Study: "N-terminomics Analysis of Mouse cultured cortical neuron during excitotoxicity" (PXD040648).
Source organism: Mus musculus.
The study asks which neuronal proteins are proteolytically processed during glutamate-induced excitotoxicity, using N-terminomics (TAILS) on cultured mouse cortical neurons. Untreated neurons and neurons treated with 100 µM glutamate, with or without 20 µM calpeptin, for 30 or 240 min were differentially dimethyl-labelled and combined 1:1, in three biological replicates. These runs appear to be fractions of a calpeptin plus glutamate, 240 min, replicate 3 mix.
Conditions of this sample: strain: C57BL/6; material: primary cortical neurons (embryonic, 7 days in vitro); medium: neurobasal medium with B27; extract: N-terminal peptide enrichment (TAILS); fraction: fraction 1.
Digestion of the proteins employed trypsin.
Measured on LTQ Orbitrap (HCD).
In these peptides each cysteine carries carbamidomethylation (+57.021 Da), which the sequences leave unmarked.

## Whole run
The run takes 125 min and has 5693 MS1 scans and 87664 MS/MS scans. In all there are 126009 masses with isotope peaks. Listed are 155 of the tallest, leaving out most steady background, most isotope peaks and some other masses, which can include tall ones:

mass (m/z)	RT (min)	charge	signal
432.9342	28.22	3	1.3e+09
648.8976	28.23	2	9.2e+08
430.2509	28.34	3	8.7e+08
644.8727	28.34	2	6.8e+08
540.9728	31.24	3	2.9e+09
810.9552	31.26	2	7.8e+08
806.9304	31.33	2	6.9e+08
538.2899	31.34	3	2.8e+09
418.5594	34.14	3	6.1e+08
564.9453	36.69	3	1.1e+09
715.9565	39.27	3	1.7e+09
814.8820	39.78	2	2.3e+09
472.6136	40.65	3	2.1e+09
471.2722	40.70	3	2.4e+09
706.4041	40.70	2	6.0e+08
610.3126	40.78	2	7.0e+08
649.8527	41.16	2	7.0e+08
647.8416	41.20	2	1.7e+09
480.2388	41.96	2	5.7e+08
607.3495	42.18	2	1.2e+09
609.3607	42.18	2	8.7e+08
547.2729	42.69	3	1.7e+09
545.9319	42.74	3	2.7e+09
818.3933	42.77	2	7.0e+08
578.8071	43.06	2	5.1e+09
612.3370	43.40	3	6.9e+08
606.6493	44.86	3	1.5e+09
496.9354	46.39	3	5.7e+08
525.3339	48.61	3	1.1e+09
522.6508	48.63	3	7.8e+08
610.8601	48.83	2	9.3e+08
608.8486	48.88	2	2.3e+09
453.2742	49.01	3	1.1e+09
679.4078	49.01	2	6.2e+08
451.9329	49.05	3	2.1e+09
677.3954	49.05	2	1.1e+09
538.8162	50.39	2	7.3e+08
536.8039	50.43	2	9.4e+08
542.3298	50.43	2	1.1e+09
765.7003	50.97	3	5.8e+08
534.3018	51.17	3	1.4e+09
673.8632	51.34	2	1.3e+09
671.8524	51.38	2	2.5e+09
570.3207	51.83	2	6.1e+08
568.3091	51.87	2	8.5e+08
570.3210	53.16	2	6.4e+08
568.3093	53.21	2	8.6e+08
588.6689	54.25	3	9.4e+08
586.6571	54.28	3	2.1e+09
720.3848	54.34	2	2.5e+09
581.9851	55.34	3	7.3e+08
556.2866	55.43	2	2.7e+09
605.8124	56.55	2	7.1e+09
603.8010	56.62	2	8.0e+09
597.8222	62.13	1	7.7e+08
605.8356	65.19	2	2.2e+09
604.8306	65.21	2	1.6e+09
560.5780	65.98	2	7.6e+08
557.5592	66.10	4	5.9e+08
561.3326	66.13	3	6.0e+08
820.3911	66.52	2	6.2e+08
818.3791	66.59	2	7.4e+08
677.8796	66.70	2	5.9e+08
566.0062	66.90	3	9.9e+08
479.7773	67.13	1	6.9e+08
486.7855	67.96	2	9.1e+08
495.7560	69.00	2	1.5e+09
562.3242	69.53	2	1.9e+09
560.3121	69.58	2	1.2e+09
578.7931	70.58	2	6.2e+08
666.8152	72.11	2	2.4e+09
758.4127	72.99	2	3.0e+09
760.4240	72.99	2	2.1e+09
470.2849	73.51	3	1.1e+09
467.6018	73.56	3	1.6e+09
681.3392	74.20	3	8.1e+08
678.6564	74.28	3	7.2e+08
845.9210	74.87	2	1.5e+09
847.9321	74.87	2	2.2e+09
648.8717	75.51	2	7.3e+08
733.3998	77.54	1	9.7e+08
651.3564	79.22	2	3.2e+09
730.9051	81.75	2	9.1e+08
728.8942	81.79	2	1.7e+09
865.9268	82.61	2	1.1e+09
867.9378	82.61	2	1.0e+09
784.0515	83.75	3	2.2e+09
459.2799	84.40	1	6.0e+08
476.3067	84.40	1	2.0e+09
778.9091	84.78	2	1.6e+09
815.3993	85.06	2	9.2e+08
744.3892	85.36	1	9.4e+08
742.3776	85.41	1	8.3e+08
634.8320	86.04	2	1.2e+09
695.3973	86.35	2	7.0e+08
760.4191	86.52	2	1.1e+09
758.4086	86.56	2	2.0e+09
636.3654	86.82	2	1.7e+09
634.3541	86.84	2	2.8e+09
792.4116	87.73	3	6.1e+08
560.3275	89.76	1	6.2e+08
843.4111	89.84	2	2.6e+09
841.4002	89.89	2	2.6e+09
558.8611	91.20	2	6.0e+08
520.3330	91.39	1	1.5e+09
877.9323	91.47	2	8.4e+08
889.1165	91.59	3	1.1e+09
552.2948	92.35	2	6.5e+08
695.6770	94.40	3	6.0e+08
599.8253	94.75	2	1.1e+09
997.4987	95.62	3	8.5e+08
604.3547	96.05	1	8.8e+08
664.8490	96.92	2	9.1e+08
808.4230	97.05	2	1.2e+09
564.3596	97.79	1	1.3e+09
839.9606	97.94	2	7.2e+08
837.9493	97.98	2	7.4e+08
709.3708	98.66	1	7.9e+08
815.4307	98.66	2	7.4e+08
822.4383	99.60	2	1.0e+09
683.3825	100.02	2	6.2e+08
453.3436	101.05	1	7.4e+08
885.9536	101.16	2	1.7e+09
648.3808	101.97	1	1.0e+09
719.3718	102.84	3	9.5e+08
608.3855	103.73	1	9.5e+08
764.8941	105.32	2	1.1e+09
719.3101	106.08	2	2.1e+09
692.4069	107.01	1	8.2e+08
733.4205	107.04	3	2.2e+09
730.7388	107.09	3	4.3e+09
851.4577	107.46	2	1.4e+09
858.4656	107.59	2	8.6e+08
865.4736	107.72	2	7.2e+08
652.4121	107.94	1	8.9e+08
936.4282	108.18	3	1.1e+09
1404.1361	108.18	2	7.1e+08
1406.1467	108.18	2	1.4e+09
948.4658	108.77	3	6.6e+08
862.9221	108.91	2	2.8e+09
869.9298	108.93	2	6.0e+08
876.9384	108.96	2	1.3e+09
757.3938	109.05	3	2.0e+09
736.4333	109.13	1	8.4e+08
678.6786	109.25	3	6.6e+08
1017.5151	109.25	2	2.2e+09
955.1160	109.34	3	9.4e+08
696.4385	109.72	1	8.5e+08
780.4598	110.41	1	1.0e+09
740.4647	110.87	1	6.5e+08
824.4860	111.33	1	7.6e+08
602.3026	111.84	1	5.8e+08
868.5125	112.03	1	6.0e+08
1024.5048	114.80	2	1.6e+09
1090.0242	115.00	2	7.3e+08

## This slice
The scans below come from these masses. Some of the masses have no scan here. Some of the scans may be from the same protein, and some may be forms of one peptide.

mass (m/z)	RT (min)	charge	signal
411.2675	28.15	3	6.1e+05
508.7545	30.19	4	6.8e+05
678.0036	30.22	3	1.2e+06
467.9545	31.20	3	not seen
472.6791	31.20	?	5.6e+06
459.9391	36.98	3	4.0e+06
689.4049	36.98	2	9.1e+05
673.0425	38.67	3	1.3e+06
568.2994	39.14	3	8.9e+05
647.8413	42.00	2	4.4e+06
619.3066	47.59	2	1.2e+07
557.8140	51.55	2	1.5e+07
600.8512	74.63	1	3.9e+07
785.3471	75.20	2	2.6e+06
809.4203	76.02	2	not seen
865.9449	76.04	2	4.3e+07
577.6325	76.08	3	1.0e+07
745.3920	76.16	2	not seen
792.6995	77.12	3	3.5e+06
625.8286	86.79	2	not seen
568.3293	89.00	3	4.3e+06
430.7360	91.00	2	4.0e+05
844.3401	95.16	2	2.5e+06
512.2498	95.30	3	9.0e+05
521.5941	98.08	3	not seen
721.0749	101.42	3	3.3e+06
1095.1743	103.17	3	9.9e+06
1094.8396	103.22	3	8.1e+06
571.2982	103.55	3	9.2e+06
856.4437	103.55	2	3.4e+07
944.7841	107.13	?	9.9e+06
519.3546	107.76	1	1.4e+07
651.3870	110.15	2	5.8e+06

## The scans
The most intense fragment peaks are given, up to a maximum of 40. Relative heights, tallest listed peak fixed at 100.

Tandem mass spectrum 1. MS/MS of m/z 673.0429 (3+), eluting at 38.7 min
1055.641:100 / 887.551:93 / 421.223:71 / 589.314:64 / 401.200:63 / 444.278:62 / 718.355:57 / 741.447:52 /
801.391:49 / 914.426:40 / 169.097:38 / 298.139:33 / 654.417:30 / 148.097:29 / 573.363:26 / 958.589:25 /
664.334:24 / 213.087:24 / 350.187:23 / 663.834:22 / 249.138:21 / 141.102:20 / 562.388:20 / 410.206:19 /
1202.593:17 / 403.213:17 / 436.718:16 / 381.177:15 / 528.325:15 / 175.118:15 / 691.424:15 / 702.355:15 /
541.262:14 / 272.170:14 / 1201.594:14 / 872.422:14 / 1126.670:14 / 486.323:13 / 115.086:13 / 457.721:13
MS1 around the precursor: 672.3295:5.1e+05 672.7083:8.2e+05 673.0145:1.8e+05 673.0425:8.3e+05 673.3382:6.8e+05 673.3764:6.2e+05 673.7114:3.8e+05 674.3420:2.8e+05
Peaks accounted for: no assignments
What it could be: unidentified

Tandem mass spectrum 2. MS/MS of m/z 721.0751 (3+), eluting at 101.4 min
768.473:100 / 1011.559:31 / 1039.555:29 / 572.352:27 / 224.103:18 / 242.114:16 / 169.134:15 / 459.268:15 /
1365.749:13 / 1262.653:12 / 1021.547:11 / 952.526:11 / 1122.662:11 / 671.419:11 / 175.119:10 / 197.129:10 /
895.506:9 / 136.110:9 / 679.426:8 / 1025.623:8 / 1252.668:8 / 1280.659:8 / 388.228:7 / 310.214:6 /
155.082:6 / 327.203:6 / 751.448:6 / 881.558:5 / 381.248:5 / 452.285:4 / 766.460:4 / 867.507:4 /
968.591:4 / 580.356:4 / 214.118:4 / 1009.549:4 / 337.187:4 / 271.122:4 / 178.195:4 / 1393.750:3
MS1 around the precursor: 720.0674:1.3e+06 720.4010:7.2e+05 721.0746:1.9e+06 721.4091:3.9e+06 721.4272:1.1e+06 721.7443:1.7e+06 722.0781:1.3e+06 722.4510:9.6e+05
Peaks accounted for:
mz,ion
175.119,y1+
388.228,y4+
459.268,y5+
572.352,y6+
671.419,y7+
768.473,y8+
881.558,y9+
968.591,y10+
1122.662,y12+
580.356,b4+
679.426,b5+
766.460,b6+
895.506,b7+
952.526,b8+
1039.555,b9+
1280.659,b12+
1393.750,b13+
751.448,y8-NH3+
1021.547,b9-H2O+
1262.653,b12-H2O+
136.110,a1+
867.507,a7+
1011.559,a9+
1252.668,a12+
1365.749,a13+
155.082,internal PG
169.134,internal PV-CO
197.129,internal PV
214.118,internal AAA
224.103,internal GSP-H2O
242.114,internal GSP
310.214,internal LPV
327.203,internal LAAA
381.248,internal PVLA
452.285,internal PVLAA
What it could be:
- [Dimethyl:2H(4)]-MRLFVSEGSPGSLPVLAAAAR | 90%
Source protein: Methionine--tRNA ligase, cytoplasmic (Mars1, Q68FL6)

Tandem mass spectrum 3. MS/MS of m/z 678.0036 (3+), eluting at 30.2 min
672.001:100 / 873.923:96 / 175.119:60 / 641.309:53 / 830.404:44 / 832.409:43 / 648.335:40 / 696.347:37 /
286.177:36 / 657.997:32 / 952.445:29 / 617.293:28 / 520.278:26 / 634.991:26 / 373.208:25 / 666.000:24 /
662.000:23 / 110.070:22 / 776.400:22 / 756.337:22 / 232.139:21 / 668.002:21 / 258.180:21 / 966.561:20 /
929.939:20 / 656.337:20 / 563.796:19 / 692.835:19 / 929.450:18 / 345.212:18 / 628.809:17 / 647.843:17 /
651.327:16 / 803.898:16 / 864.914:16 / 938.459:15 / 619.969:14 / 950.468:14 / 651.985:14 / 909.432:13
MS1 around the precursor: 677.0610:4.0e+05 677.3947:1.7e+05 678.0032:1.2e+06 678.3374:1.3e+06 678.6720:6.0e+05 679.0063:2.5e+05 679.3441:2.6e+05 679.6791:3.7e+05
Peaks accounted for:
mz,ion
175.119,y1+
232.139,y2+
641.309,y6+
756.337,y7+
628.809,y12++
692.835,y13++
830.404,y15++
873.923,y16++
286.177,b2+
373.208,b3+
520.278,b4+
648.335,b5+
776.400,b6+
950.468,b8+
696.347,b12++
803.898,b14++
832.409,b15++
929.450,b17++
952.445,y9-NH3+
864.914,y16-H2O++
258.180,a2+
345.212,a3+
672.001,p-H2O+++
110.070,immonium H
What it could be:
- SK[Butyryl]SFQQSSLGRDSQGHGR | 30%
Source protein: Matrin-3 (Matr3, Q8K310), if the peptide is right

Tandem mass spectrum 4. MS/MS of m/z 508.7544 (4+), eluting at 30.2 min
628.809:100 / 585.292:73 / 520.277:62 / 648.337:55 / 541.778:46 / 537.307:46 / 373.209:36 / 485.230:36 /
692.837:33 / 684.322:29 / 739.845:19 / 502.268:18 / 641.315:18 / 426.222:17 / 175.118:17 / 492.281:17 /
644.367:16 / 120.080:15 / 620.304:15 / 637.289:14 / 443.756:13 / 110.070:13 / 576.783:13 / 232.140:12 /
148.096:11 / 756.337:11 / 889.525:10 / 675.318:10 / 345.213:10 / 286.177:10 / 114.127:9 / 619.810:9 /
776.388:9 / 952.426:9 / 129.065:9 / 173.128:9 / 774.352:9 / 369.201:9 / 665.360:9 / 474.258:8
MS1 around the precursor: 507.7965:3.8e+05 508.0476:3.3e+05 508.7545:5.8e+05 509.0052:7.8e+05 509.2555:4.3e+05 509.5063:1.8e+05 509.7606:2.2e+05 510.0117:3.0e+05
Peaks accounted for:
mz,ion
175.118,y1+
232.140,y2+
369.201,y3+
426.222,y4+
641.315,y6+
756.337,y7+
485.230,y9++
541.778,y10++
585.292,y11++
628.809,y12++
692.837,y13++
286.177,b2+
373.209,b3+
520.277,b4+
648.337,b5+
776.388,b6+
952.426,y9-NH3+
576.783,y11-NH3++
619.810,y12-H2O++
620.304,y12-NH3++
684.322,y13-NH3++
502.268,b4-H2O+
345.213,a3+
492.281,a4+
110.070,immonium H
120.080,immonium F
What it could be:
- SK[Butyryl]SFQQSSLGRDSQGHGR | 60%
Source protein: Matrin-3 (Matr3, Q8K310), if the peptide is right

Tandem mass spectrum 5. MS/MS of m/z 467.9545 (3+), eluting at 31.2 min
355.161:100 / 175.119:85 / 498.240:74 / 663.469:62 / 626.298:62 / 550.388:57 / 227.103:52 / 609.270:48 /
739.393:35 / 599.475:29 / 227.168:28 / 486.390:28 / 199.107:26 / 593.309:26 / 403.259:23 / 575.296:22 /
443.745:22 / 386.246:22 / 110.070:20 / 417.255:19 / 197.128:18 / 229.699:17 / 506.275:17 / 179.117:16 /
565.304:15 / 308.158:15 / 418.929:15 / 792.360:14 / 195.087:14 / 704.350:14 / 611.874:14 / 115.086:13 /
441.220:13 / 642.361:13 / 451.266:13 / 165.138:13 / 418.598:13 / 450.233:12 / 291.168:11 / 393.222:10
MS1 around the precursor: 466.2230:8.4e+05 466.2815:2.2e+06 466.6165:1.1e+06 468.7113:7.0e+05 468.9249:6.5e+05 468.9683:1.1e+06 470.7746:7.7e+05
Peaks accounted for:
mz,ion
175.119,y1+
441.220,y3+
498.240,y4+
626.298,y5+
739.393,y6+
611.874,y10++
550.388,b4+
663.469,b5+
609.270,y5-NH3+
486.390,b4-CH4SO+
599.475,b5-CH4SO+
195.087,internal GH
110.070,immonium H
What it could be:
- [Dimethyl:2H(4)]-M[Oxidation]K[Dimethyl:2H(4)]PILLQGHER | 90%
Source protein: Eukaryotic translation initiation factor 3 subunit I (Eif3i, Q9QZD9)

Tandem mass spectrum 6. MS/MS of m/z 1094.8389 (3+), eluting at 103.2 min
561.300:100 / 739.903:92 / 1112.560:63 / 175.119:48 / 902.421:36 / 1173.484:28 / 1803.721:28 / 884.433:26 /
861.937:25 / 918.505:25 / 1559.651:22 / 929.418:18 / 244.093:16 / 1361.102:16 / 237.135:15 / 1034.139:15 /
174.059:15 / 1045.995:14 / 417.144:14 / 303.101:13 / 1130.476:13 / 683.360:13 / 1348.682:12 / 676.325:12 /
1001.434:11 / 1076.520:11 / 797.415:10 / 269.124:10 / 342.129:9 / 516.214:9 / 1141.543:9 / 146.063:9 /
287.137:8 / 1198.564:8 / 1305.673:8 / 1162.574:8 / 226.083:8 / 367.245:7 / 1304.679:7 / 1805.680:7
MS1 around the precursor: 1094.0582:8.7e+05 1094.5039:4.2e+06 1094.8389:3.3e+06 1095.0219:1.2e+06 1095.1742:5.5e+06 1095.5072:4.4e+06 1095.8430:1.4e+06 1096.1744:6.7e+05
Peaks accounted for:
mz,ion
175.119,y1+
561.300,y5+
676.325,y6+
902.421,y8+
1112.560,y10+
683.360,y12++
739.903,y13++
797.415,y14++
861.937,y15++
1076.520,y18++
1198.564,y20++
287.137,y2-NH3+
1348.682,y12-NH3+
226.083,internal EN-H2O
244.093,internal EN
342.129,internal PED
367.245,internal LPR
What it could be:
- [Carbamyl]-MENVDVRDEWQDEDLPRPLPEDTGVER | 25%
Source protein: Caytaxin (Atcay, Q8BHE3), if the peptide is right

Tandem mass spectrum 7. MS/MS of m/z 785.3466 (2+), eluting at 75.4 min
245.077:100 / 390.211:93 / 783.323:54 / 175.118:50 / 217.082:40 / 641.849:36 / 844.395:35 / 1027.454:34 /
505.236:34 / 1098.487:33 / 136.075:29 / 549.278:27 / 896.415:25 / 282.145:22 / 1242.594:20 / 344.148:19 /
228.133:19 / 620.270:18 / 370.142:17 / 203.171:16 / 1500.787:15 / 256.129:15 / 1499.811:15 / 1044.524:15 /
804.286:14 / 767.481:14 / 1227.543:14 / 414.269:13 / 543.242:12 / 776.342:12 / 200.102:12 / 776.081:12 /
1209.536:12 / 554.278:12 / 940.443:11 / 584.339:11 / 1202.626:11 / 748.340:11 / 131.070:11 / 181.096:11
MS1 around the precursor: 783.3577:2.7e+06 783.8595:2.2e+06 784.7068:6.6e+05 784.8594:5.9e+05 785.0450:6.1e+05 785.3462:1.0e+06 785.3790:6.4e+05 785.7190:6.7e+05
Peaks accounted for:
mz,ion
175.118,y1+
390.211,y4+
505.236,y5+
620.270,y6+
783.323,y7+
896.415,y8+
1027.454,y9+
1098.487,y10+
245.077,b2+
344.148,b3+
543.242,b5+
1209.536,y11-NH3+
217.082,a2+
776.342,p-H2O++
200.102,internal QA
228.133,internal VQ
136.075,immonium Y
What it could be:
- DEVQAMIYDDGASR | 99%
Source protein: Complement C1q tumor necrosis factor-related protein 4 (C1qtnf4, Q8R066)

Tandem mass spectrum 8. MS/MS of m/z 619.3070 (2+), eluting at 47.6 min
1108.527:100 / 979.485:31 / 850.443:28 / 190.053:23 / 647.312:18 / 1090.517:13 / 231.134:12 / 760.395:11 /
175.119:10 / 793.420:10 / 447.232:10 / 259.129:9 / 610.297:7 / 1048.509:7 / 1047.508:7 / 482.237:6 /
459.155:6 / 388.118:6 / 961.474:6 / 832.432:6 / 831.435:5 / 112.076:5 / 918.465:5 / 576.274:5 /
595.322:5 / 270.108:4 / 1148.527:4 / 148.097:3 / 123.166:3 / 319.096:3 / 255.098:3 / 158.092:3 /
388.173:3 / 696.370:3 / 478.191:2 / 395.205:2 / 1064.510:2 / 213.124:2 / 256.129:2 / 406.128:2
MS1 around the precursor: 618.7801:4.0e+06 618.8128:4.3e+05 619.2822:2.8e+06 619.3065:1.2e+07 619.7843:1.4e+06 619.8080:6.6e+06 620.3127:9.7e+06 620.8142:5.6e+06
Peaks accounted for:
mz,ion
175.119,y1+
395.205,y3+
482.237,y4+
595.322,y5+
696.370,y6+
793.420,y7+
850.443,y8+
979.485,y9+
1108.527,y10+
259.129,b2+
388.173,b3+
158.092,y1-NH3+
832.432,y8-H2O+
961.474,y9-H2O+
1090.517,y10-H2O+
231.134,a2+
610.297,p-H2O++
256.129,internal GPT
What it could be:
- [Dimethyl]-TEEGPTLSYGR | 90%
Source protein: Matrin-3 (Matr3, Q8K310)

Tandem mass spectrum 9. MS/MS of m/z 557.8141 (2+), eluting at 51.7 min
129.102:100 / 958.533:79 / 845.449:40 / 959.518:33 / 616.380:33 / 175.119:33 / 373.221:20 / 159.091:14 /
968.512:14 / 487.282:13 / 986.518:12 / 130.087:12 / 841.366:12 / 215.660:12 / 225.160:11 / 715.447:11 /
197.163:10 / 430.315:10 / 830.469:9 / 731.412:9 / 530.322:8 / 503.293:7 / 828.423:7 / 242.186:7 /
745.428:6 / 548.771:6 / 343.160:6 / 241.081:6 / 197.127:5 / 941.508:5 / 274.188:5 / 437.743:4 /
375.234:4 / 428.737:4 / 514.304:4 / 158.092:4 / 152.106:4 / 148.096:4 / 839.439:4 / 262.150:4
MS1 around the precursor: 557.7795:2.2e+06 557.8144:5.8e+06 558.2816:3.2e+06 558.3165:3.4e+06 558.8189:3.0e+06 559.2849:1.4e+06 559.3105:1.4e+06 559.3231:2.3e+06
Peaks accounted for:
mz,ion
175.119,y1+
262.150,y2+
375.234,y3+
503.293,y4+
616.380,y5+
731.412,y6+
845.449,y7+
958.533,y8+
158.092,y1-NH3+
828.423,y7-NH3+
941.508,y8-NH3+
129.102,a1+
242.186,a2+
343.160,internal IND
What it could be:
- [Dimethyl]-QINDIQLSR | 90%
Source protein: Eukaryotic translation initiation factor 3 subunit I (Eif3i, Q9QZD9)

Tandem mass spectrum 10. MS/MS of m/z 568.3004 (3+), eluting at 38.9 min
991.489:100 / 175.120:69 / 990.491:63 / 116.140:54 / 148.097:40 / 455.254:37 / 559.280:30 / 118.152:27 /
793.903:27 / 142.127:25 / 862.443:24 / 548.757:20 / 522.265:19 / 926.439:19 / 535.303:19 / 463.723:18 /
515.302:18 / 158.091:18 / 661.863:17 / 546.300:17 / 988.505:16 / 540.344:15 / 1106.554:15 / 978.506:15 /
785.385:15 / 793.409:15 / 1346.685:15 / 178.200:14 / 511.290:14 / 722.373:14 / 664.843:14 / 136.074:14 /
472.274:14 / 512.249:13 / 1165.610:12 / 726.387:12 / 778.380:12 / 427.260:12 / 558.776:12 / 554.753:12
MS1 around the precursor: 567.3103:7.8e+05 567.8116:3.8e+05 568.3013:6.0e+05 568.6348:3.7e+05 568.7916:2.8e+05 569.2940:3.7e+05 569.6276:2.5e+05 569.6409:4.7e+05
Peaks accounted for: no assignments
What it could be: not identified

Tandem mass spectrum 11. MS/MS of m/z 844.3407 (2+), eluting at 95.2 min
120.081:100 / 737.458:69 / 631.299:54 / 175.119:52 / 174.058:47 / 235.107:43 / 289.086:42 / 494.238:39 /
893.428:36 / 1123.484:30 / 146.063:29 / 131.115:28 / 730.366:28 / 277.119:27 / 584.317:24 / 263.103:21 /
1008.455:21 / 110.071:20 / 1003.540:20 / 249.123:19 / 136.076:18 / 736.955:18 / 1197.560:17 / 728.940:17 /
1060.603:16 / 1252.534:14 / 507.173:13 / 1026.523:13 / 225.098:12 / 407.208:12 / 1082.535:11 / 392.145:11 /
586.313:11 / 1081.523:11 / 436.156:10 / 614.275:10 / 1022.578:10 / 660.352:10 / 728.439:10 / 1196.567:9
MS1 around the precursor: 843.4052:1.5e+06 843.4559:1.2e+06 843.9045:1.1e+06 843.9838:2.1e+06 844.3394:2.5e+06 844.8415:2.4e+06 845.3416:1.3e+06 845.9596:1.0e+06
Peaks accounted for: no assignments
What it could be: no confident match

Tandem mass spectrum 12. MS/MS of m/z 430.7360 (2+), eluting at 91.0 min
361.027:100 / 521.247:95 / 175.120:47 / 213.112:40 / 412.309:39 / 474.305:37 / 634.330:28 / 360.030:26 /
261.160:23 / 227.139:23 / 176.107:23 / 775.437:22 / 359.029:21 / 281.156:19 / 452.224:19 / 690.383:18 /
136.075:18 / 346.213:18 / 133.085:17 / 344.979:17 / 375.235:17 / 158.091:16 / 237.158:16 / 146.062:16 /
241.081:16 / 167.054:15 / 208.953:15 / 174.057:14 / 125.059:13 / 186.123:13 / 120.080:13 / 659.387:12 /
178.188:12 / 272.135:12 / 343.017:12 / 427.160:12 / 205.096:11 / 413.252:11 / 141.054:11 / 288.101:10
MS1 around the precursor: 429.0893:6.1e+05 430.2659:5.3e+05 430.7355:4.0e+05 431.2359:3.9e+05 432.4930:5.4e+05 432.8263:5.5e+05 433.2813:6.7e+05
Peaks accounted for:
mz,ion
175.120,y1+
375.235,y3+
474.305,y4+
174.057,b1+
288.101,b2+
158.091,y1-NH3+
146.062,a1+
What it could be:
- [Acetyl]-MNVVLSR | 99%
Source protein: CBY1-interacting BAR domain-containing protein 2 (Cibar2, Q3V2J0)

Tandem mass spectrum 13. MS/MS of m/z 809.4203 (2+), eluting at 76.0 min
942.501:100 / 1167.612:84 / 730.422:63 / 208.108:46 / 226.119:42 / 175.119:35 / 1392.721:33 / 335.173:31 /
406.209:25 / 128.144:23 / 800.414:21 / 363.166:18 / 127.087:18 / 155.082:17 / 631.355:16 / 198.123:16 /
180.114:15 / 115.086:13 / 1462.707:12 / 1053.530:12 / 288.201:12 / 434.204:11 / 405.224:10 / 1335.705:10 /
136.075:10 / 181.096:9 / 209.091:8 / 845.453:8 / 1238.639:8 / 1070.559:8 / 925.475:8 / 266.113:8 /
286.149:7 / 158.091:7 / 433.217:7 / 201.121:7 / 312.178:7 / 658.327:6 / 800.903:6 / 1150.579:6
Peaks accounted for:
mz,ion
175.119,y1+
631.355,y5+
730.422,y6+
845.453,y7+
942.501,y8+
1070.559,y9+
1167.612,y10+
1238.639,y11+
1335.705,y12+
1392.721,y13+
226.119,b2+
158.091,y1-NH3+
286.149,y2-NH3+
925.475,y8-NH3+
1053.530,y9-NH3+
1150.579,y10-NH3+
208.108,b2-H2O+
209.091,b2-NH3+
266.113,b3-NH3+
363.166,b4-NH3+
433.217,b5-H2O+
434.204,b5-NH3+
658.327,b7-H2O+
198.123,a2+
800.414,p-H2O++
800.903,p-NH3++
127.087,internal PG-CO
155.082,internal PG
201.121,internal SL
What it could be:
- QPGPAPQPDVSLQQR | 99%
Source protein: Rab GTPase-binding effector protein 1 (Rabep1, O35551)

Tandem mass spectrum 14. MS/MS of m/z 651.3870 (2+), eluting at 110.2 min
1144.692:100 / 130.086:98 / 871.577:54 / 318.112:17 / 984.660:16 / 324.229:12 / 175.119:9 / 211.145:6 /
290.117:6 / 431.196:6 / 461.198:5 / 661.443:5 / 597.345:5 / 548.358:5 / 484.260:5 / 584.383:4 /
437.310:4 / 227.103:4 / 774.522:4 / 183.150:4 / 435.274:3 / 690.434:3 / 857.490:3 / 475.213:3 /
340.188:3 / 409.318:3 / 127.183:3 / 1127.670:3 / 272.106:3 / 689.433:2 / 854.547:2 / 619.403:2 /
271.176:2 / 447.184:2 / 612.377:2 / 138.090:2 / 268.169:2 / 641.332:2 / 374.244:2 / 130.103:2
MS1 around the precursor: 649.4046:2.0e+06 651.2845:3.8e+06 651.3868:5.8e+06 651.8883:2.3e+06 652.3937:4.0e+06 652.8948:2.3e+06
Peaks accounted for:
mz,ion
175.119,y1+
435.274,y3+
548.358,y4+
661.443,y5+
774.522,y6+
871.577,y7+
984.660,y8+
1144.692,y9+
318.112,b2+
431.196,b3+
641.332,b5+
271.176,y2-NH3+
854.547,y7-NH3+
130.086,a1+
290.117,a2+
183.150,internal LP-CO
211.145,internal LP
324.229,internal LPL
374.244,internal IIF
437.310,internal LPLI
484.260,internal CLPL
584.383,internal PLIIF
What it could be:
- [Dimethyl]-ECLPLIIFLR | 90%
Source protein: Small ribosomal subunit protein eS4 (Rps4x, P62702)

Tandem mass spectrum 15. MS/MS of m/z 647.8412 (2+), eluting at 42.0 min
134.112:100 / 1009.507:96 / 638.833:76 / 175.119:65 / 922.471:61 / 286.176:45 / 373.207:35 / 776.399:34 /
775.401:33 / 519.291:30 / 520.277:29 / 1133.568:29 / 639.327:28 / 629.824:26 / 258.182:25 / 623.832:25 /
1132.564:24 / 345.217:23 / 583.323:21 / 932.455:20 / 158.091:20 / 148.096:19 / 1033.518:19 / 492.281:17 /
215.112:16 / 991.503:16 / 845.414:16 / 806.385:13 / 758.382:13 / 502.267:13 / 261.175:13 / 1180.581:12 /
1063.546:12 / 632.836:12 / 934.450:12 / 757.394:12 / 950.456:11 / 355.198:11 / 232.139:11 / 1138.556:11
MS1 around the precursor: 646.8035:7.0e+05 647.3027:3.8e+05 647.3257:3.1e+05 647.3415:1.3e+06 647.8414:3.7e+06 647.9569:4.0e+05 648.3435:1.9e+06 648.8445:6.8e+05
Peaks accounted for:
mz,ion
175.119,y1+
232.139,y2+
519.291,y5+
775.401,y7+
922.471,y8+
1009.507,y9+
286.176,b2+
373.207,b3+
520.277,b4+
776.399,b6+
950.456,b8+
1063.546,b9+
158.091,y1-NH3+
215.112,y2-NH3+
757.394,y7-H2O+
991.503,y9-H2O+
355.198,b3-H2O+
502.267,b4-H2O+
758.382,b6-H2O+
845.414,b7-H2O+
932.455,b8-H2O+
258.182,a2+
345.217,a3+
492.281,a4+
638.833,p-H2O++
639.327,p-NH3++
What it could be:
- SK[Butyryl]SFQQSSLGR | 55%
Source protein: Matrin-3 (Matr3, Q8K310), if the peptide is right

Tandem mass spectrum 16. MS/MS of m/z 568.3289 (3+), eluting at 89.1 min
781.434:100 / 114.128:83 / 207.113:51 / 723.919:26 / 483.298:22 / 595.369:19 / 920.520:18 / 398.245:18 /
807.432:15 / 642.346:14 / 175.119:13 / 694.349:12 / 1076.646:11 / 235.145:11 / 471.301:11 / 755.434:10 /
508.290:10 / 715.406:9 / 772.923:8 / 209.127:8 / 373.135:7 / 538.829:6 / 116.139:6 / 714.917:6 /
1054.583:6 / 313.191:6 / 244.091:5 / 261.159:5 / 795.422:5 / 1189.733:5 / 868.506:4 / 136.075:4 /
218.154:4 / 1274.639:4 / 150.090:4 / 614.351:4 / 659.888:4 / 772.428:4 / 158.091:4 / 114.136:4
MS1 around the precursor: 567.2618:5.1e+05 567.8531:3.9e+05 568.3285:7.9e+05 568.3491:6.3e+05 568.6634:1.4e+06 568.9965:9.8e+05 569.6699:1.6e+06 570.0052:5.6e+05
Peaks accounted for:
mz,ion
175.119,y1+
508.290,y4+
694.349,y6+
807.432,y7+
920.520,y8+
1076.646,y9+
538.829,y9++
1189.733,y10+
595.369,y10++
659.888,y11++
723.919,y12++
781.434,y13++
158.091,y1-NH3+
714.917,y12-H2O++
715.406,y12-NH3++
772.428,y13-H2O++
772.923,y13-NH3++
114.128,a1+
244.091,internal DQ
373.135,internal DQE
136.075,immonium Y
What it could be:
- [Dimethyl]-LDQELK[Dimethyl]LIGEYGLR | 90%
Source protein: Small ribosomal subunit protein uS4 (Rps9, Q6ZWN5)

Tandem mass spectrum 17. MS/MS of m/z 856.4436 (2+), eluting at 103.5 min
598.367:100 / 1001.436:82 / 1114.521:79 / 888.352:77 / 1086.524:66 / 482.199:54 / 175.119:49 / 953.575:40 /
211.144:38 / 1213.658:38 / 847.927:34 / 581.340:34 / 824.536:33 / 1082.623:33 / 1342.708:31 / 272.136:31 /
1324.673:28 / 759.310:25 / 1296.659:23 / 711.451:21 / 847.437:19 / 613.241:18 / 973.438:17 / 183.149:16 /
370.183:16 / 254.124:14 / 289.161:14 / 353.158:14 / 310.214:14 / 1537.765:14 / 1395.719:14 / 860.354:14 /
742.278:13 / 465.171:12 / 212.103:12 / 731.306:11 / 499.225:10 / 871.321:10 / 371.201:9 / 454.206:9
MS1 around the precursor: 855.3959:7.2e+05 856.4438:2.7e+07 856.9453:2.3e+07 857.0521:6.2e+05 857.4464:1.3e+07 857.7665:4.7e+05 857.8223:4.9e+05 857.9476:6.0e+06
Peaks accounted for:
mz,ion
175.119,y1+
289.161,y2+
598.367,y5+
711.451,y6+
824.536,y7+
953.575,y8+
1082.623,y9+
1213.658,y10+
1342.708,y11+
370.183,b3+
499.225,b4+
759.310,b6+
888.352,b7+
1001.436,b8+
1114.521,b9+
1537.765,b13+
272.136,y2-NH3+
371.201,y3-NH3+
581.340,y5-NH3+
353.158,b3-NH3+
482.199,b4-NH3+
613.241,b5-NH3+
742.278,b6-NH3+
871.321,b7-NH3+
860.354,a7+
973.438,a8+
1086.524,a9+
847.437,p-H2O++
847.927,p-NH3++
183.149,internal IP-CO
211.144,internal IP
310.214,internal PLV
What it could be:
- [Acetyl]-GNREMEELIPLVNR | 99%
Source protein: Dynamin-3 (Dnm3, Q8BZ98)

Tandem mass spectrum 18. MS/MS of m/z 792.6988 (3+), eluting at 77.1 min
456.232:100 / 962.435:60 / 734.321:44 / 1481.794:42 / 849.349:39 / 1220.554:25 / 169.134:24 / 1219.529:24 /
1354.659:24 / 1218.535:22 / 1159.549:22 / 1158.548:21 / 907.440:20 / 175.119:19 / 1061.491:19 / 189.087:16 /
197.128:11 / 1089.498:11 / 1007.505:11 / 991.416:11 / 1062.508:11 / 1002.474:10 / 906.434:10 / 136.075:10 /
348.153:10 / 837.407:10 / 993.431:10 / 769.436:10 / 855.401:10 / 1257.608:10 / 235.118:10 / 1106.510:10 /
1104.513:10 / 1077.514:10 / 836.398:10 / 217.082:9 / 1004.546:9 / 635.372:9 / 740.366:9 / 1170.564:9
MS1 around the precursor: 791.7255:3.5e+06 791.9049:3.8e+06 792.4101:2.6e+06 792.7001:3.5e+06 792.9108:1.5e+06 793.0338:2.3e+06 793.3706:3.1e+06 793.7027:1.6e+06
Peaks accounted for: no assignments
What it could be: unidentified

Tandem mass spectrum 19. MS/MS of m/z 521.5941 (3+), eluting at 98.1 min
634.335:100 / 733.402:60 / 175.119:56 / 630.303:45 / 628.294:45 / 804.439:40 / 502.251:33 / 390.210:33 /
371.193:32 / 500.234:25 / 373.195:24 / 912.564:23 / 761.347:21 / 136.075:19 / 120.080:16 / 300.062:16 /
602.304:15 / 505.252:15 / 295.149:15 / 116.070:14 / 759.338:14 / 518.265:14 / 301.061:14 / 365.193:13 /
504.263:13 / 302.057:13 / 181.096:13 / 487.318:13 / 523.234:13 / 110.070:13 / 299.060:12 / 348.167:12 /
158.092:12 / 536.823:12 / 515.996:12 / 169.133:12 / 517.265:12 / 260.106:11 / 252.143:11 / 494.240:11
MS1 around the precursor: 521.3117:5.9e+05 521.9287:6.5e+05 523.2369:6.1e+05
Peaks accounted for:
mz,ion
175.119,y1+
390.210,y3+
634.335,y5+
733.402,y6+
804.439,y7+
371.193,b3+
500.234,b4+
628.294,b5+
759.338,b6+
158.092,y1-NH3+
116.070,a1+
260.106,internal QM
What it could be:
- [Dimethyl]-DVQEQMAVLMQSR | 90%
Source protein: Rab GTPase-binding effector protein 1 (Rabep1, O35551)

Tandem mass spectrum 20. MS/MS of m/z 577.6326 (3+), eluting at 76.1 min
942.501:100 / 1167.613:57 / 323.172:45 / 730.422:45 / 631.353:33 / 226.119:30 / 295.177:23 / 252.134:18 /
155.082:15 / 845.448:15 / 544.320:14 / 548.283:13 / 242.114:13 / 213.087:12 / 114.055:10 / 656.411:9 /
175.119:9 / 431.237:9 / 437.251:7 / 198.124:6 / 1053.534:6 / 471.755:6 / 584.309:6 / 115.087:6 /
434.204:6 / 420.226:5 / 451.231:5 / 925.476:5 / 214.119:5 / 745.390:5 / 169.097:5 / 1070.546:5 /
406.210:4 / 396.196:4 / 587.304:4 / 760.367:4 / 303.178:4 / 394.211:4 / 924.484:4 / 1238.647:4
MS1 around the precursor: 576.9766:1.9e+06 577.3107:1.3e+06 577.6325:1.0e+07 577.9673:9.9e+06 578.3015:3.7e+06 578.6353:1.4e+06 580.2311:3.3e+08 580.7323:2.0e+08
Relative to scan 13, the neutral mass is about 113.05 Da heavier. Shared peaks include that scan's y1+, y5+, y6+, y7+, y8+, y10+ and y11+.
Peaks accounted for:
mz,ion
175.119,y1+
303.178,y2+
431.237,y3+
544.320,y4+
631.353,y5+
730.422,y6+
845.448,y7+
942.501,y8+
471.755,y8++
1167.613,y10+
584.309,y10++
1238.647,y11+
745.390,y14++
114.055,b1+
242.114,b2+
924.484,y8-H2O+
925.476,y8-NH3+
1053.534,y9-NH3+
214.119,a2+
155.082,internal PG
169.097,internal PA
198.124,internal QP-CO
213.087,internal PD
226.119,internal QP
252.134,internal PGP
323.172,internal PQP
394.211,internal PAPQ
420.226,internal PGPAP
548.283,internal PGPAPQ
What it could be:
- [Acetyl]-AQPGPAPQPDVSLQQR | 99%
Source protein: Rab GTPase-binding effector protein 1 (Rabep1, O35551)

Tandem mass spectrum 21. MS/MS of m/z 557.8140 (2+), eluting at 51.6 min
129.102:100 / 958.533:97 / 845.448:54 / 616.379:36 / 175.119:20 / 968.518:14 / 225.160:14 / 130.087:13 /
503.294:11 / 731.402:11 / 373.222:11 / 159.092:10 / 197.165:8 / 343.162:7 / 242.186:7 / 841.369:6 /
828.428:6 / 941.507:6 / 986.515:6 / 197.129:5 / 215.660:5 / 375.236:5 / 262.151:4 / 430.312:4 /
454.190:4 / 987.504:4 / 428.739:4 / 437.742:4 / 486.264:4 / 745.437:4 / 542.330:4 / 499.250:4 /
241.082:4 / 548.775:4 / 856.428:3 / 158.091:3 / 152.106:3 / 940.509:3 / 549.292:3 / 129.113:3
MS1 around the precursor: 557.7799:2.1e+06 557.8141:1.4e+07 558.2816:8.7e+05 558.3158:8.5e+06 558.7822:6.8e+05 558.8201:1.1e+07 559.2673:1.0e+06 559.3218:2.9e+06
Same precursor as scan 9 and at about the same time. Shared peaks include that scan's y1+, y2+, y3+, y4+, y5+, y6+, y7+ and y8+.
Peaks accounted for:
mz,ion
175.119,y1+
262.151,y2+
375.236,y3+
503.294,y4+
616.379,y5+
731.402,y6+
845.448,y7+
958.533,y8+
499.250,b4+
940.509,b8+
158.091,y1-NH3+
486.264,y4-NH3+
828.428,y7-NH3+
941.507,y8-NH3+
129.102,a1+
242.186,a2+
343.162,internal IND
129.113,immonium R
What it could be:
- [Dimethyl]-QINDIQLSR | 90%
Source protein: Eukaryotic translation initiation factor 3 subunit I (Eif3i, Q9QZD9)

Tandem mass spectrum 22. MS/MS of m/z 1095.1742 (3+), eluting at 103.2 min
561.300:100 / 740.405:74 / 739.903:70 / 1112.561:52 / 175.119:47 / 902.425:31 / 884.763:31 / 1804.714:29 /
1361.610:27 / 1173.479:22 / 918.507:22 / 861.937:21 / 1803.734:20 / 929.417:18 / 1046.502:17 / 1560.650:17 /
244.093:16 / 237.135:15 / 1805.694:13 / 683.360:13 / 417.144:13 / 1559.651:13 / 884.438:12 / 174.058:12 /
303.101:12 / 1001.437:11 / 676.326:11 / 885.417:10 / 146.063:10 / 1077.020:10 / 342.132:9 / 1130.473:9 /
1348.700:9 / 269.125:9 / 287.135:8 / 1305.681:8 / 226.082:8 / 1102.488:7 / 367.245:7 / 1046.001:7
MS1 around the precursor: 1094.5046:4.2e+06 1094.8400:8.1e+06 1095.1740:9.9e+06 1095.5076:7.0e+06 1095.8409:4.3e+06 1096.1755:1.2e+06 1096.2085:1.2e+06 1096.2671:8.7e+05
Peaks accounted for:
mz,ion
175.119,y1+
561.300,y5+
676.326,y6+
902.425,y8+
1112.561,y10+
683.360,y12++
739.903,y13++
861.937,y15++
287.135,y2-NH3+
226.082,internal EN-H2O
244.093,internal EN
342.132,internal PED
367.245,internal LPR
740.405,y13++ M+1
What it could be:
- [Dimethyl]-M[Oxidation]ENVDVRDEWQDEDLPRPLPEDTGVER | 40%
Source protein: Caytaxin (Atcay, Q8BHE3), if the peptide is right

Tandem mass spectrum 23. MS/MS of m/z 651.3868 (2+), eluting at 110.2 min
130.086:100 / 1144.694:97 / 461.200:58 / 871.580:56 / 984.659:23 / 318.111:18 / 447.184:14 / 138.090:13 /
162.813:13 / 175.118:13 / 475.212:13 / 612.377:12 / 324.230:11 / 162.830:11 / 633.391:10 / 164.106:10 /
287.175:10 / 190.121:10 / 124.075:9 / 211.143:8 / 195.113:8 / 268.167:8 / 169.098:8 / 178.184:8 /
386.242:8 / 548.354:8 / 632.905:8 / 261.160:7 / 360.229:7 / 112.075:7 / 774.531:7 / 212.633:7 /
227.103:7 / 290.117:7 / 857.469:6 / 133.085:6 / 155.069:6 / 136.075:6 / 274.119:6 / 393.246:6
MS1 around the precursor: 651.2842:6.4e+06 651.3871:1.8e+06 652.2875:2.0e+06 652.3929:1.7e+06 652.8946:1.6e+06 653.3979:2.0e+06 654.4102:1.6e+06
The same precursor as scan 14 and at about the same time. Recurring here: scan 14's b2+, y1+, y4+, y6+, y7+, y8+ and y9+.
Peaks accounted for:
mz,ion
175.118,y1+
548.354,y4+
774.531,y6+
871.580,y7+
984.659,y8+
1144.694,y9+
318.111,b2+
130.086,a1+
290.117,a2+
211.143,internal LP
261.160,internal IF
274.119,internal CL
324.230,internal LPL
What it could be:
- [Dimethyl]-ECLPLIIFLR | 90%
Source protein: Small ribosomal subunit protein eS4 (Rps4x, P62702)

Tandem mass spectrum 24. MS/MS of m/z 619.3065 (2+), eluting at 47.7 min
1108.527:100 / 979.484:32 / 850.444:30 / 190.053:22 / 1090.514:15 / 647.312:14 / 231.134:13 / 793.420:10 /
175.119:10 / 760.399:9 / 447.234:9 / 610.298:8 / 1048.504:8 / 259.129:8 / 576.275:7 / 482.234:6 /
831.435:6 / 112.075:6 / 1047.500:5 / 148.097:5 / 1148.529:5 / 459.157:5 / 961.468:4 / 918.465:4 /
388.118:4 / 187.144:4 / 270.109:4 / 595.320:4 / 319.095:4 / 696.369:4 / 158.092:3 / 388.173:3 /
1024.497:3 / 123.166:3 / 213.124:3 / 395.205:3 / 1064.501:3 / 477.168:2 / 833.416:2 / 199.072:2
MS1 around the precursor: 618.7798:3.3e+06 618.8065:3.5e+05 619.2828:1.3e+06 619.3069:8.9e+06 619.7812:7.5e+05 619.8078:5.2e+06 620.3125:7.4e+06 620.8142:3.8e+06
Same precursor as scan 8 and at about the same time. Shared peaks include scan 8's y3+, y4+, y5+, y6+, y7+, y8+, y9+ and y10+.
Peaks accounted for:
mz,ion
175.119,y1+
395.205,y3+
482.234,y4+
595.320,y5+
696.369,y6+
793.420,y7+
850.444,y8+
979.484,y9+
1108.527,y10+
259.129,b2+
388.173,b3+
158.092,y1-NH3+
833.416,y8-NH3+
961.468,y9-H2O+
1090.514,y10-H2O+
231.134,a2+
610.298,p-H2O++
What it could be:
- [Dimethyl]-TEEGPTLSYGR | 90%
Source protein: Matrin-3 (Matr3, Q8K310)

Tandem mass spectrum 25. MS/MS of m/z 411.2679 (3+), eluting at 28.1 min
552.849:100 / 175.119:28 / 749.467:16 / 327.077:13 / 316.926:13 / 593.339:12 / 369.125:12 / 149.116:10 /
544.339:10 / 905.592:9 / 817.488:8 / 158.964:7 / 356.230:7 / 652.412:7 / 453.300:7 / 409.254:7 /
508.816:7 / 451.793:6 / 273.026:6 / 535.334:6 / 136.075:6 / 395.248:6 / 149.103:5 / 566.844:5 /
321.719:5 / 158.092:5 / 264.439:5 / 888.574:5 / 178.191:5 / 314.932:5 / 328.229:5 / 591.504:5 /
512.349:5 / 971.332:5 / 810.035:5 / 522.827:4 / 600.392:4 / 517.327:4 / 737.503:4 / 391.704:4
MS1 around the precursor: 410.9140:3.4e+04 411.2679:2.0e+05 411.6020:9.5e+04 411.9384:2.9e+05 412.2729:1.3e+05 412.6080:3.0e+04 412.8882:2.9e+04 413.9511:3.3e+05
Peaks accounted for:
mz,ion
175.119,y1+
593.339,y5+
749.467,y6+
905.592,y7+
453.300,y7++
517.327,y8++
552.849,y9++
158.092,y1-NH3+
888.574,y7-NH3+
508.816,y8-NH3++
544.339,y9-NH3++
356.230,internal AQK[Dimethyl]
What it could be:
- [Dimethyl]-VAQK[Dimethyl]K[Dimethyl]ASFLR | 90%
Source protein: Large ribosomal subunit protein uL18 (Rpl5, P47962)

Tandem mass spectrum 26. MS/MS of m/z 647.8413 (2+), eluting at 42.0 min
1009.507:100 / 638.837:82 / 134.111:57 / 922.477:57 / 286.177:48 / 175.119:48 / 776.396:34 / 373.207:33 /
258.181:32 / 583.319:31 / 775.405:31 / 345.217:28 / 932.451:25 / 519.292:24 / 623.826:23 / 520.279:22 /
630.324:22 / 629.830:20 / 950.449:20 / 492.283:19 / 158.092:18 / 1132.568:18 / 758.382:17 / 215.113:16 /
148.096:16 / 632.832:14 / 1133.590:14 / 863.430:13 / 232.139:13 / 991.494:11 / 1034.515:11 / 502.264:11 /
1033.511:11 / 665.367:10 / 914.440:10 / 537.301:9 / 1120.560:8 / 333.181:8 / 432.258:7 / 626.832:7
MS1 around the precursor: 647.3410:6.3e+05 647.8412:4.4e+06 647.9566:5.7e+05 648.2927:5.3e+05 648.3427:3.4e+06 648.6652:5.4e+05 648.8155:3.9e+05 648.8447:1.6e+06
Peaks accounted for:
mz,ion
175.119,y1+
232.139,y2+
432.258,y4+
519.292,y5+
775.405,y7+
922.477,y8+
1009.507,y9+
286.177,b2+
373.207,b3+
520.279,b4+
776.396,b6+
863.430,b7+
950.449,b8+
1120.560,b10+
158.092,y1-NH3+
215.113,y2-NH3+
991.494,y9-H2O+
502.264,b4-H2O+
630.324,b5-H2O+
758.382,b6-H2O+
932.451,b8-H2O+
258.181,a2+
345.217,a3+
492.283,a4+
638.837,p-H2O++
What it could be:
- SK[Butyryl]SFQQSSLGR | 45%
Source protein: Matrin-3 (Matr3, Q8K310), if the peptide is right

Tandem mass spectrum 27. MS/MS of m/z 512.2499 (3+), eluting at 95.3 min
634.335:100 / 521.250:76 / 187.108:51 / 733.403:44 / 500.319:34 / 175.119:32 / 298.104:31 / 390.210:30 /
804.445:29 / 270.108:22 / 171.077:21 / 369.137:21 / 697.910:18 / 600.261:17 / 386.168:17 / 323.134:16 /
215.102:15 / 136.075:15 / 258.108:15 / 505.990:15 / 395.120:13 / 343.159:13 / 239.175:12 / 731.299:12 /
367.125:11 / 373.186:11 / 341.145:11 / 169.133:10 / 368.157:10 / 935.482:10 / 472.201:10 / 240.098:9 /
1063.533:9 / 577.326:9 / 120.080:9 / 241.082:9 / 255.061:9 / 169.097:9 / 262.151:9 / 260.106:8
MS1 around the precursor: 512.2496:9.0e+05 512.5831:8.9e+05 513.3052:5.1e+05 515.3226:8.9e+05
Against scan 19, the neutral mass is about 28.03 Da lighter. The peaks in common include scan 19's y1+, y3+, y5+, y6+ and y7+. Moved by the same mass: scan 19's b3+ to 343.159, b4+ to 472.201, b5+ to 600.261, b6+ to 731.299.
Peaks accounted for:
mz,ion
175.119,y1+
262.151,y2+
390.210,y3+
521.250,y4+
634.335,y5+
733.403,y6+
804.445,y7+
935.482,y8+
1063.533,y9+
215.102,b2+
343.159,b3+
472.201,b4+
600.261,b5+
731.299,b6+
373.186,y3-NH3+
187.108,a2+
240.098,internal QE-H2O
258.108,internal QE
260.106,internal QM
368.157,internal QEQ-H2O
386.168,internal QEQ
What it could be:
- DVQEQMAVLMQSR | 99%
Source protein: Rab GTPase-binding effector protein 1 (Rabep1, O35551)

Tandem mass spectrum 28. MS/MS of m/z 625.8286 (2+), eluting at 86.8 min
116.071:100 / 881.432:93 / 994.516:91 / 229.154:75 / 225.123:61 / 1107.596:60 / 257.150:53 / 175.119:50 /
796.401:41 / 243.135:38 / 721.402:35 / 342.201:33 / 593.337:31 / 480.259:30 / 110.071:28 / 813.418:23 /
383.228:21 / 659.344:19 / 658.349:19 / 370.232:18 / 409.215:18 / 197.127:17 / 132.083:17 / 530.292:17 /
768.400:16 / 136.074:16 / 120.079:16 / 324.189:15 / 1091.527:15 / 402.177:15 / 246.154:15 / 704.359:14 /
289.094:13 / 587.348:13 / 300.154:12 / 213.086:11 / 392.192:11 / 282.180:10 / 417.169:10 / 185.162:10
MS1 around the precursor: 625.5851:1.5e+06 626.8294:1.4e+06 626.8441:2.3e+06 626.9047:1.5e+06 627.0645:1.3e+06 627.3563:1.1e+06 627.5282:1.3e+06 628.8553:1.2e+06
Peaks accounted for:
mz,ion
175.119,y1+
246.154,y2+
409.215,y3+
480.259,y4+
593.337,y5+
721.402,y6+
881.432,y7+
994.516,y8+
1107.596,y9+
257.150,b2+
370.232,b3+
392.192,y3-NH3+
704.359,y6-NH3+
116.071,a1+
229.154,a2+
289.094,internal CQ
136.074,immonium Y
What it could be:
- [Dimethyl]-DIICQIAYAR | 90%
Source protein: Large ribosomal subunit protein uL18 (Rpl5, P47962)

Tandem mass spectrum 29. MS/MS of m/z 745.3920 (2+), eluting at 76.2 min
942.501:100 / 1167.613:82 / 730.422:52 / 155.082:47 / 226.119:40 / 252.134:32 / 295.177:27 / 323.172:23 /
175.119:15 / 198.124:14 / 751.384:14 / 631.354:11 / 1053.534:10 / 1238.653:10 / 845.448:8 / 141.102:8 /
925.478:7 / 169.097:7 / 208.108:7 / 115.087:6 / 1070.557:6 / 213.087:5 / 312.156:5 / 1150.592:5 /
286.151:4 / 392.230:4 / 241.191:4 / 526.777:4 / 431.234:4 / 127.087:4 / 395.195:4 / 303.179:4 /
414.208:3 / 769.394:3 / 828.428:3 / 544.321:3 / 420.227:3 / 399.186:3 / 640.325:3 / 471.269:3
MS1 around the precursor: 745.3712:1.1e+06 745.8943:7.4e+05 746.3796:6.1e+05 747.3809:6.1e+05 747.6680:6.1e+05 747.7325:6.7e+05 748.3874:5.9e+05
Against scan 13, the neutral mass is about 128.06 Da lighter. Recurring here: scan 13's y1+, y5+, y6+, y7+, y8+, y9+, y10+ and y11+.
Peaks accounted for:
mz,ion
175.119,y1+
303.179,y2+
431.234,y3+
544.321,y4+
631.354,y5+
730.422,y6+
845.448,y7+
942.501,y8+
1070.557,y9+
1167.613,y10+
1238.653,y11+
155.082,b2+
252.134,b3+
323.172,b4+
420.227,b5+
286.151,y2-NH3+
414.208,y3-NH3+
828.428,y7-NH3+
925.478,y8-NH3+
1053.534,y9-NH3+
526.777,y9-H2O++
1150.592,y10-NH3+
127.087,a2+
295.177,a4+
392.230,a5+
141.102,internal PA-CO
169.097,internal PA
198.124,internal PQ-CO
213.087,internal PD
226.119,internal PQ
312.156,internal PDV
399.186,internal PDVS
What it could be:
- PGPAPQPDVSLQQR | 99%
Source protein: Rab GTPase-binding effector protein 1 (Rabep1, O35551)

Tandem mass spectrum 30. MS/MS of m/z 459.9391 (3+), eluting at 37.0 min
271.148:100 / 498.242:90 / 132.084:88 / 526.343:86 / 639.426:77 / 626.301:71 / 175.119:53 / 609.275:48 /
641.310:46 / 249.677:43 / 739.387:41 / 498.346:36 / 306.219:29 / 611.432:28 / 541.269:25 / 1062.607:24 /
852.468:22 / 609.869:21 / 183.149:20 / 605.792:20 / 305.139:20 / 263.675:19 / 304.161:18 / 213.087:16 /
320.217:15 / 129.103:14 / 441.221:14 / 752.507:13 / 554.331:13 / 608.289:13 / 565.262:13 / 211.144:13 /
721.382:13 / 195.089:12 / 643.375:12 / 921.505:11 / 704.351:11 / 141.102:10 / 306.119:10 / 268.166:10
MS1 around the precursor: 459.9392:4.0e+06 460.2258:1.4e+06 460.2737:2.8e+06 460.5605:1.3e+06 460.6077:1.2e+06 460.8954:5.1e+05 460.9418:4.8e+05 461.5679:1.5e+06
Against scan 5, the neutral mass is about 24.05 Da lighter. The peaks in common include scan 5's y1+, y3+, y4+, y5+ and y6+. Shifted by that mass: that scan's b4+ to 526.343, b5+ to 639.426.
Peaks accounted for:
mz,ion
175.119,y1+
304.161,y2+
441.221,y3+
498.242,y4+
626.301,y5+
739.387,y6+
852.468,y7+
1062.607,y9+
609.869,y10++
526.343,b4+
263.675,b4++
639.426,b5+
320.217,b5++
752.507,b6+
608.289,y5-H2O+
609.275,y5-NH3+
305.139,y5-NH3++
132.084,a1+
498.346,a4+
611.432,a5+
183.149,internal PI-CO
195.089,internal GH
211.144,internal PI
What it could be:
- [Dimethyl]-MK[Dimethyl]PILLQGHER | 90%
Source protein: Eukaryotic translation initiation factor 3 subunit I (Eif3i, Q9QZD9)

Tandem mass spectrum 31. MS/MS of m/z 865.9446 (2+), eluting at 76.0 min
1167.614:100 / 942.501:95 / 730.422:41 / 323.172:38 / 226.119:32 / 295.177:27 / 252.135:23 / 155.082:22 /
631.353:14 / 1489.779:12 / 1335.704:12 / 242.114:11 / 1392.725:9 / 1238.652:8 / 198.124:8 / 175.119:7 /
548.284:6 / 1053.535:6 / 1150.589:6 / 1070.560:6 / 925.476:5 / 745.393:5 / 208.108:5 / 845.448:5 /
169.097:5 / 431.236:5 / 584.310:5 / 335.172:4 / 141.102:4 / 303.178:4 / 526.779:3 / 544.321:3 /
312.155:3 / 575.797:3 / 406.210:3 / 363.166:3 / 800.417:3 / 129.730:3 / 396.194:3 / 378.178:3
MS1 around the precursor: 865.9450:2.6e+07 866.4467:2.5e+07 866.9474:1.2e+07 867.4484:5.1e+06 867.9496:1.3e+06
Same neutral mass as scan 20, at another charge and at about the same time. The peaks in common include scan 20's y5+, y6+, y7+, y8+, y10+, y10++, y11+ and y14++.
Peaks accounted for:
mz,ion
175.119,y1+
303.178,y2+
431.236,y3+
544.321,y4+
631.353,y5+
730.422,y6+
845.448,y7+
942.501,y8+
1070.560,y9+
1167.614,y10+
584.310,y10++
1238.652,y11+
1335.704,y12+
1392.725,y13+
1489.779,y14+
745.393,y14++
242.114,b2+
925.476,y8-NH3+
1053.535,y9-NH3+
526.779,y9-H2O++
1150.589,y10-NH3+
575.797,y10-NH3++
800.417,y15-H2O++
378.178,b4-H2O+
141.102,internal PA-CO
155.082,internal PG
169.097,internal PA
198.124,internal QP-CO
226.119,internal QP
252.135,internal PGP
312.155,internal PDV
323.172,internal PQP
548.284,internal PGPAPQ
What it could be:
- [Acetyl]-AQPGPAPQPDVSLQQR | 99%
Source protein: Rab GTPase-binding effector protein 1 (Rabep1, O35551)

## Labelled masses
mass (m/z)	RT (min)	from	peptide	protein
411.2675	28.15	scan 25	[Dimethyl]-VAQK[Dimethyl]K[Dimethyl]ASFLR	Rpl5
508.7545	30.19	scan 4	SK[Butyryl]SFQQSSLGRDSQGHGR (uncertain)	Matr3, if the peptide is right
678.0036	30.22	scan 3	SK[Butyryl]SFQQSSLGRDSQGHGR (only a guess)	Matr3, if the peptide is right
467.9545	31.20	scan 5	[Dimethyl:2H(4)]-M[Oxidation]K[Dimethyl:2H(4)]PILLQGHER	Eif3i
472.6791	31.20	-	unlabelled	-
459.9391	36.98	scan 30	[Dimethyl]-MK[Dimethyl]PILLQGHER	Eif3i
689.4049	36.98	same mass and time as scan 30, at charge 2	[Dimethyl]-MK[Dimethyl]PILLQGHER	Eif3i
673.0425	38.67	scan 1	unlabelled	-
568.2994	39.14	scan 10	unlabelled	-
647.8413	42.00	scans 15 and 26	SK[Butyryl]SFQQSSLGR (uncertain)	Matr3, if the peptide is right
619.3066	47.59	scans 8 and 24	[Dimethyl]-TEEGPTLSYGR	Matr3
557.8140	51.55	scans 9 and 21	[Dimethyl]-QINDIQLSR	Eif3i
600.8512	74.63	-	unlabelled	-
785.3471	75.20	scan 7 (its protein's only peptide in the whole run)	DEVQAMIYDDGASR	C1qtnf4 (rests on one peptide)
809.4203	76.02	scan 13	QPGPAPQPDVSLQQR	Rabep1
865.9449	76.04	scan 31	[Acetyl]-AQPGPAPQPDVSLQQR	Rabep1
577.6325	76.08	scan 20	[Acetyl]-AQPGPAPQPDVSLQQR	Rabep1
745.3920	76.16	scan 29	PGPAPQPDVSLQQR	Rabep1
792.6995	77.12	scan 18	unlabelled	-
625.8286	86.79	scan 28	[Dimethyl]-DIICQIAYAR	Rpl5
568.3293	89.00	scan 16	[Dimethyl]-LDQELK[Dimethyl]LIGEYGLR	Rps9
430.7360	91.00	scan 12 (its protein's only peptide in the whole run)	[Acetyl]-MNVVLSR	Cibar2 (rests on one peptide)
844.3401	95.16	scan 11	unlabelled	-
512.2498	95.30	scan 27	DVQEQMAVLMQSR	Rabep1
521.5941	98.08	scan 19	[Dimethyl]-DVQEQMAVLMQSR	Rabep1
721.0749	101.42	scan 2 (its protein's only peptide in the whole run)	[Dimethyl:2H(4)]-MRLFVSEGSPGSLPVLAAAAR	Mars1 (rests on one peptide)
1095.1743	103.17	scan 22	[Dimethyl]-M[Oxidation]ENVDVRDEWQDEDLPRPLPEDTGVER (only a guess)	Atcay, if the peptide is right
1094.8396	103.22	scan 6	[Carbamyl]-MENVDVRDEWQDEDLPRPLPEDTGVER (only a guess)	Atcay, if the peptide is right
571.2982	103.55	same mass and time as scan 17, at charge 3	[Acetyl]-GNREMEELIPLVNR	Dnm3
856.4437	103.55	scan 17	[Acetyl]-GNREMEELIPLVNR	Dnm3
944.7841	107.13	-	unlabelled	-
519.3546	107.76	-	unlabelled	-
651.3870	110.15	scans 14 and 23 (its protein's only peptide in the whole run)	[Dimethyl]-ECLPLIIFLR	Rps4x (rests on one peptide)

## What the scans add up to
- Scans 5, 9, 21 and 30: 2 peptides of Eukaryotic translation initiation factor 3 subunit I (Eif3i, Q9QZD9). These scans cover residues 1-11 and 190-198 of its 325 residues.
- Scans 13, 19, 20, 27, 29 and 31: 4 peptides of Rab GTPase-binding effector protein 1 (Rabep1, O35551). These scans cover residues 2-17 and 623-635 of its 862 residues.
- Scans 25 and 28: 2 peptides of Large ribosomal subunit protein uL18 (Rpl5, P47962). These scans cover residues 59-68 and 280-289 of its 297 residues.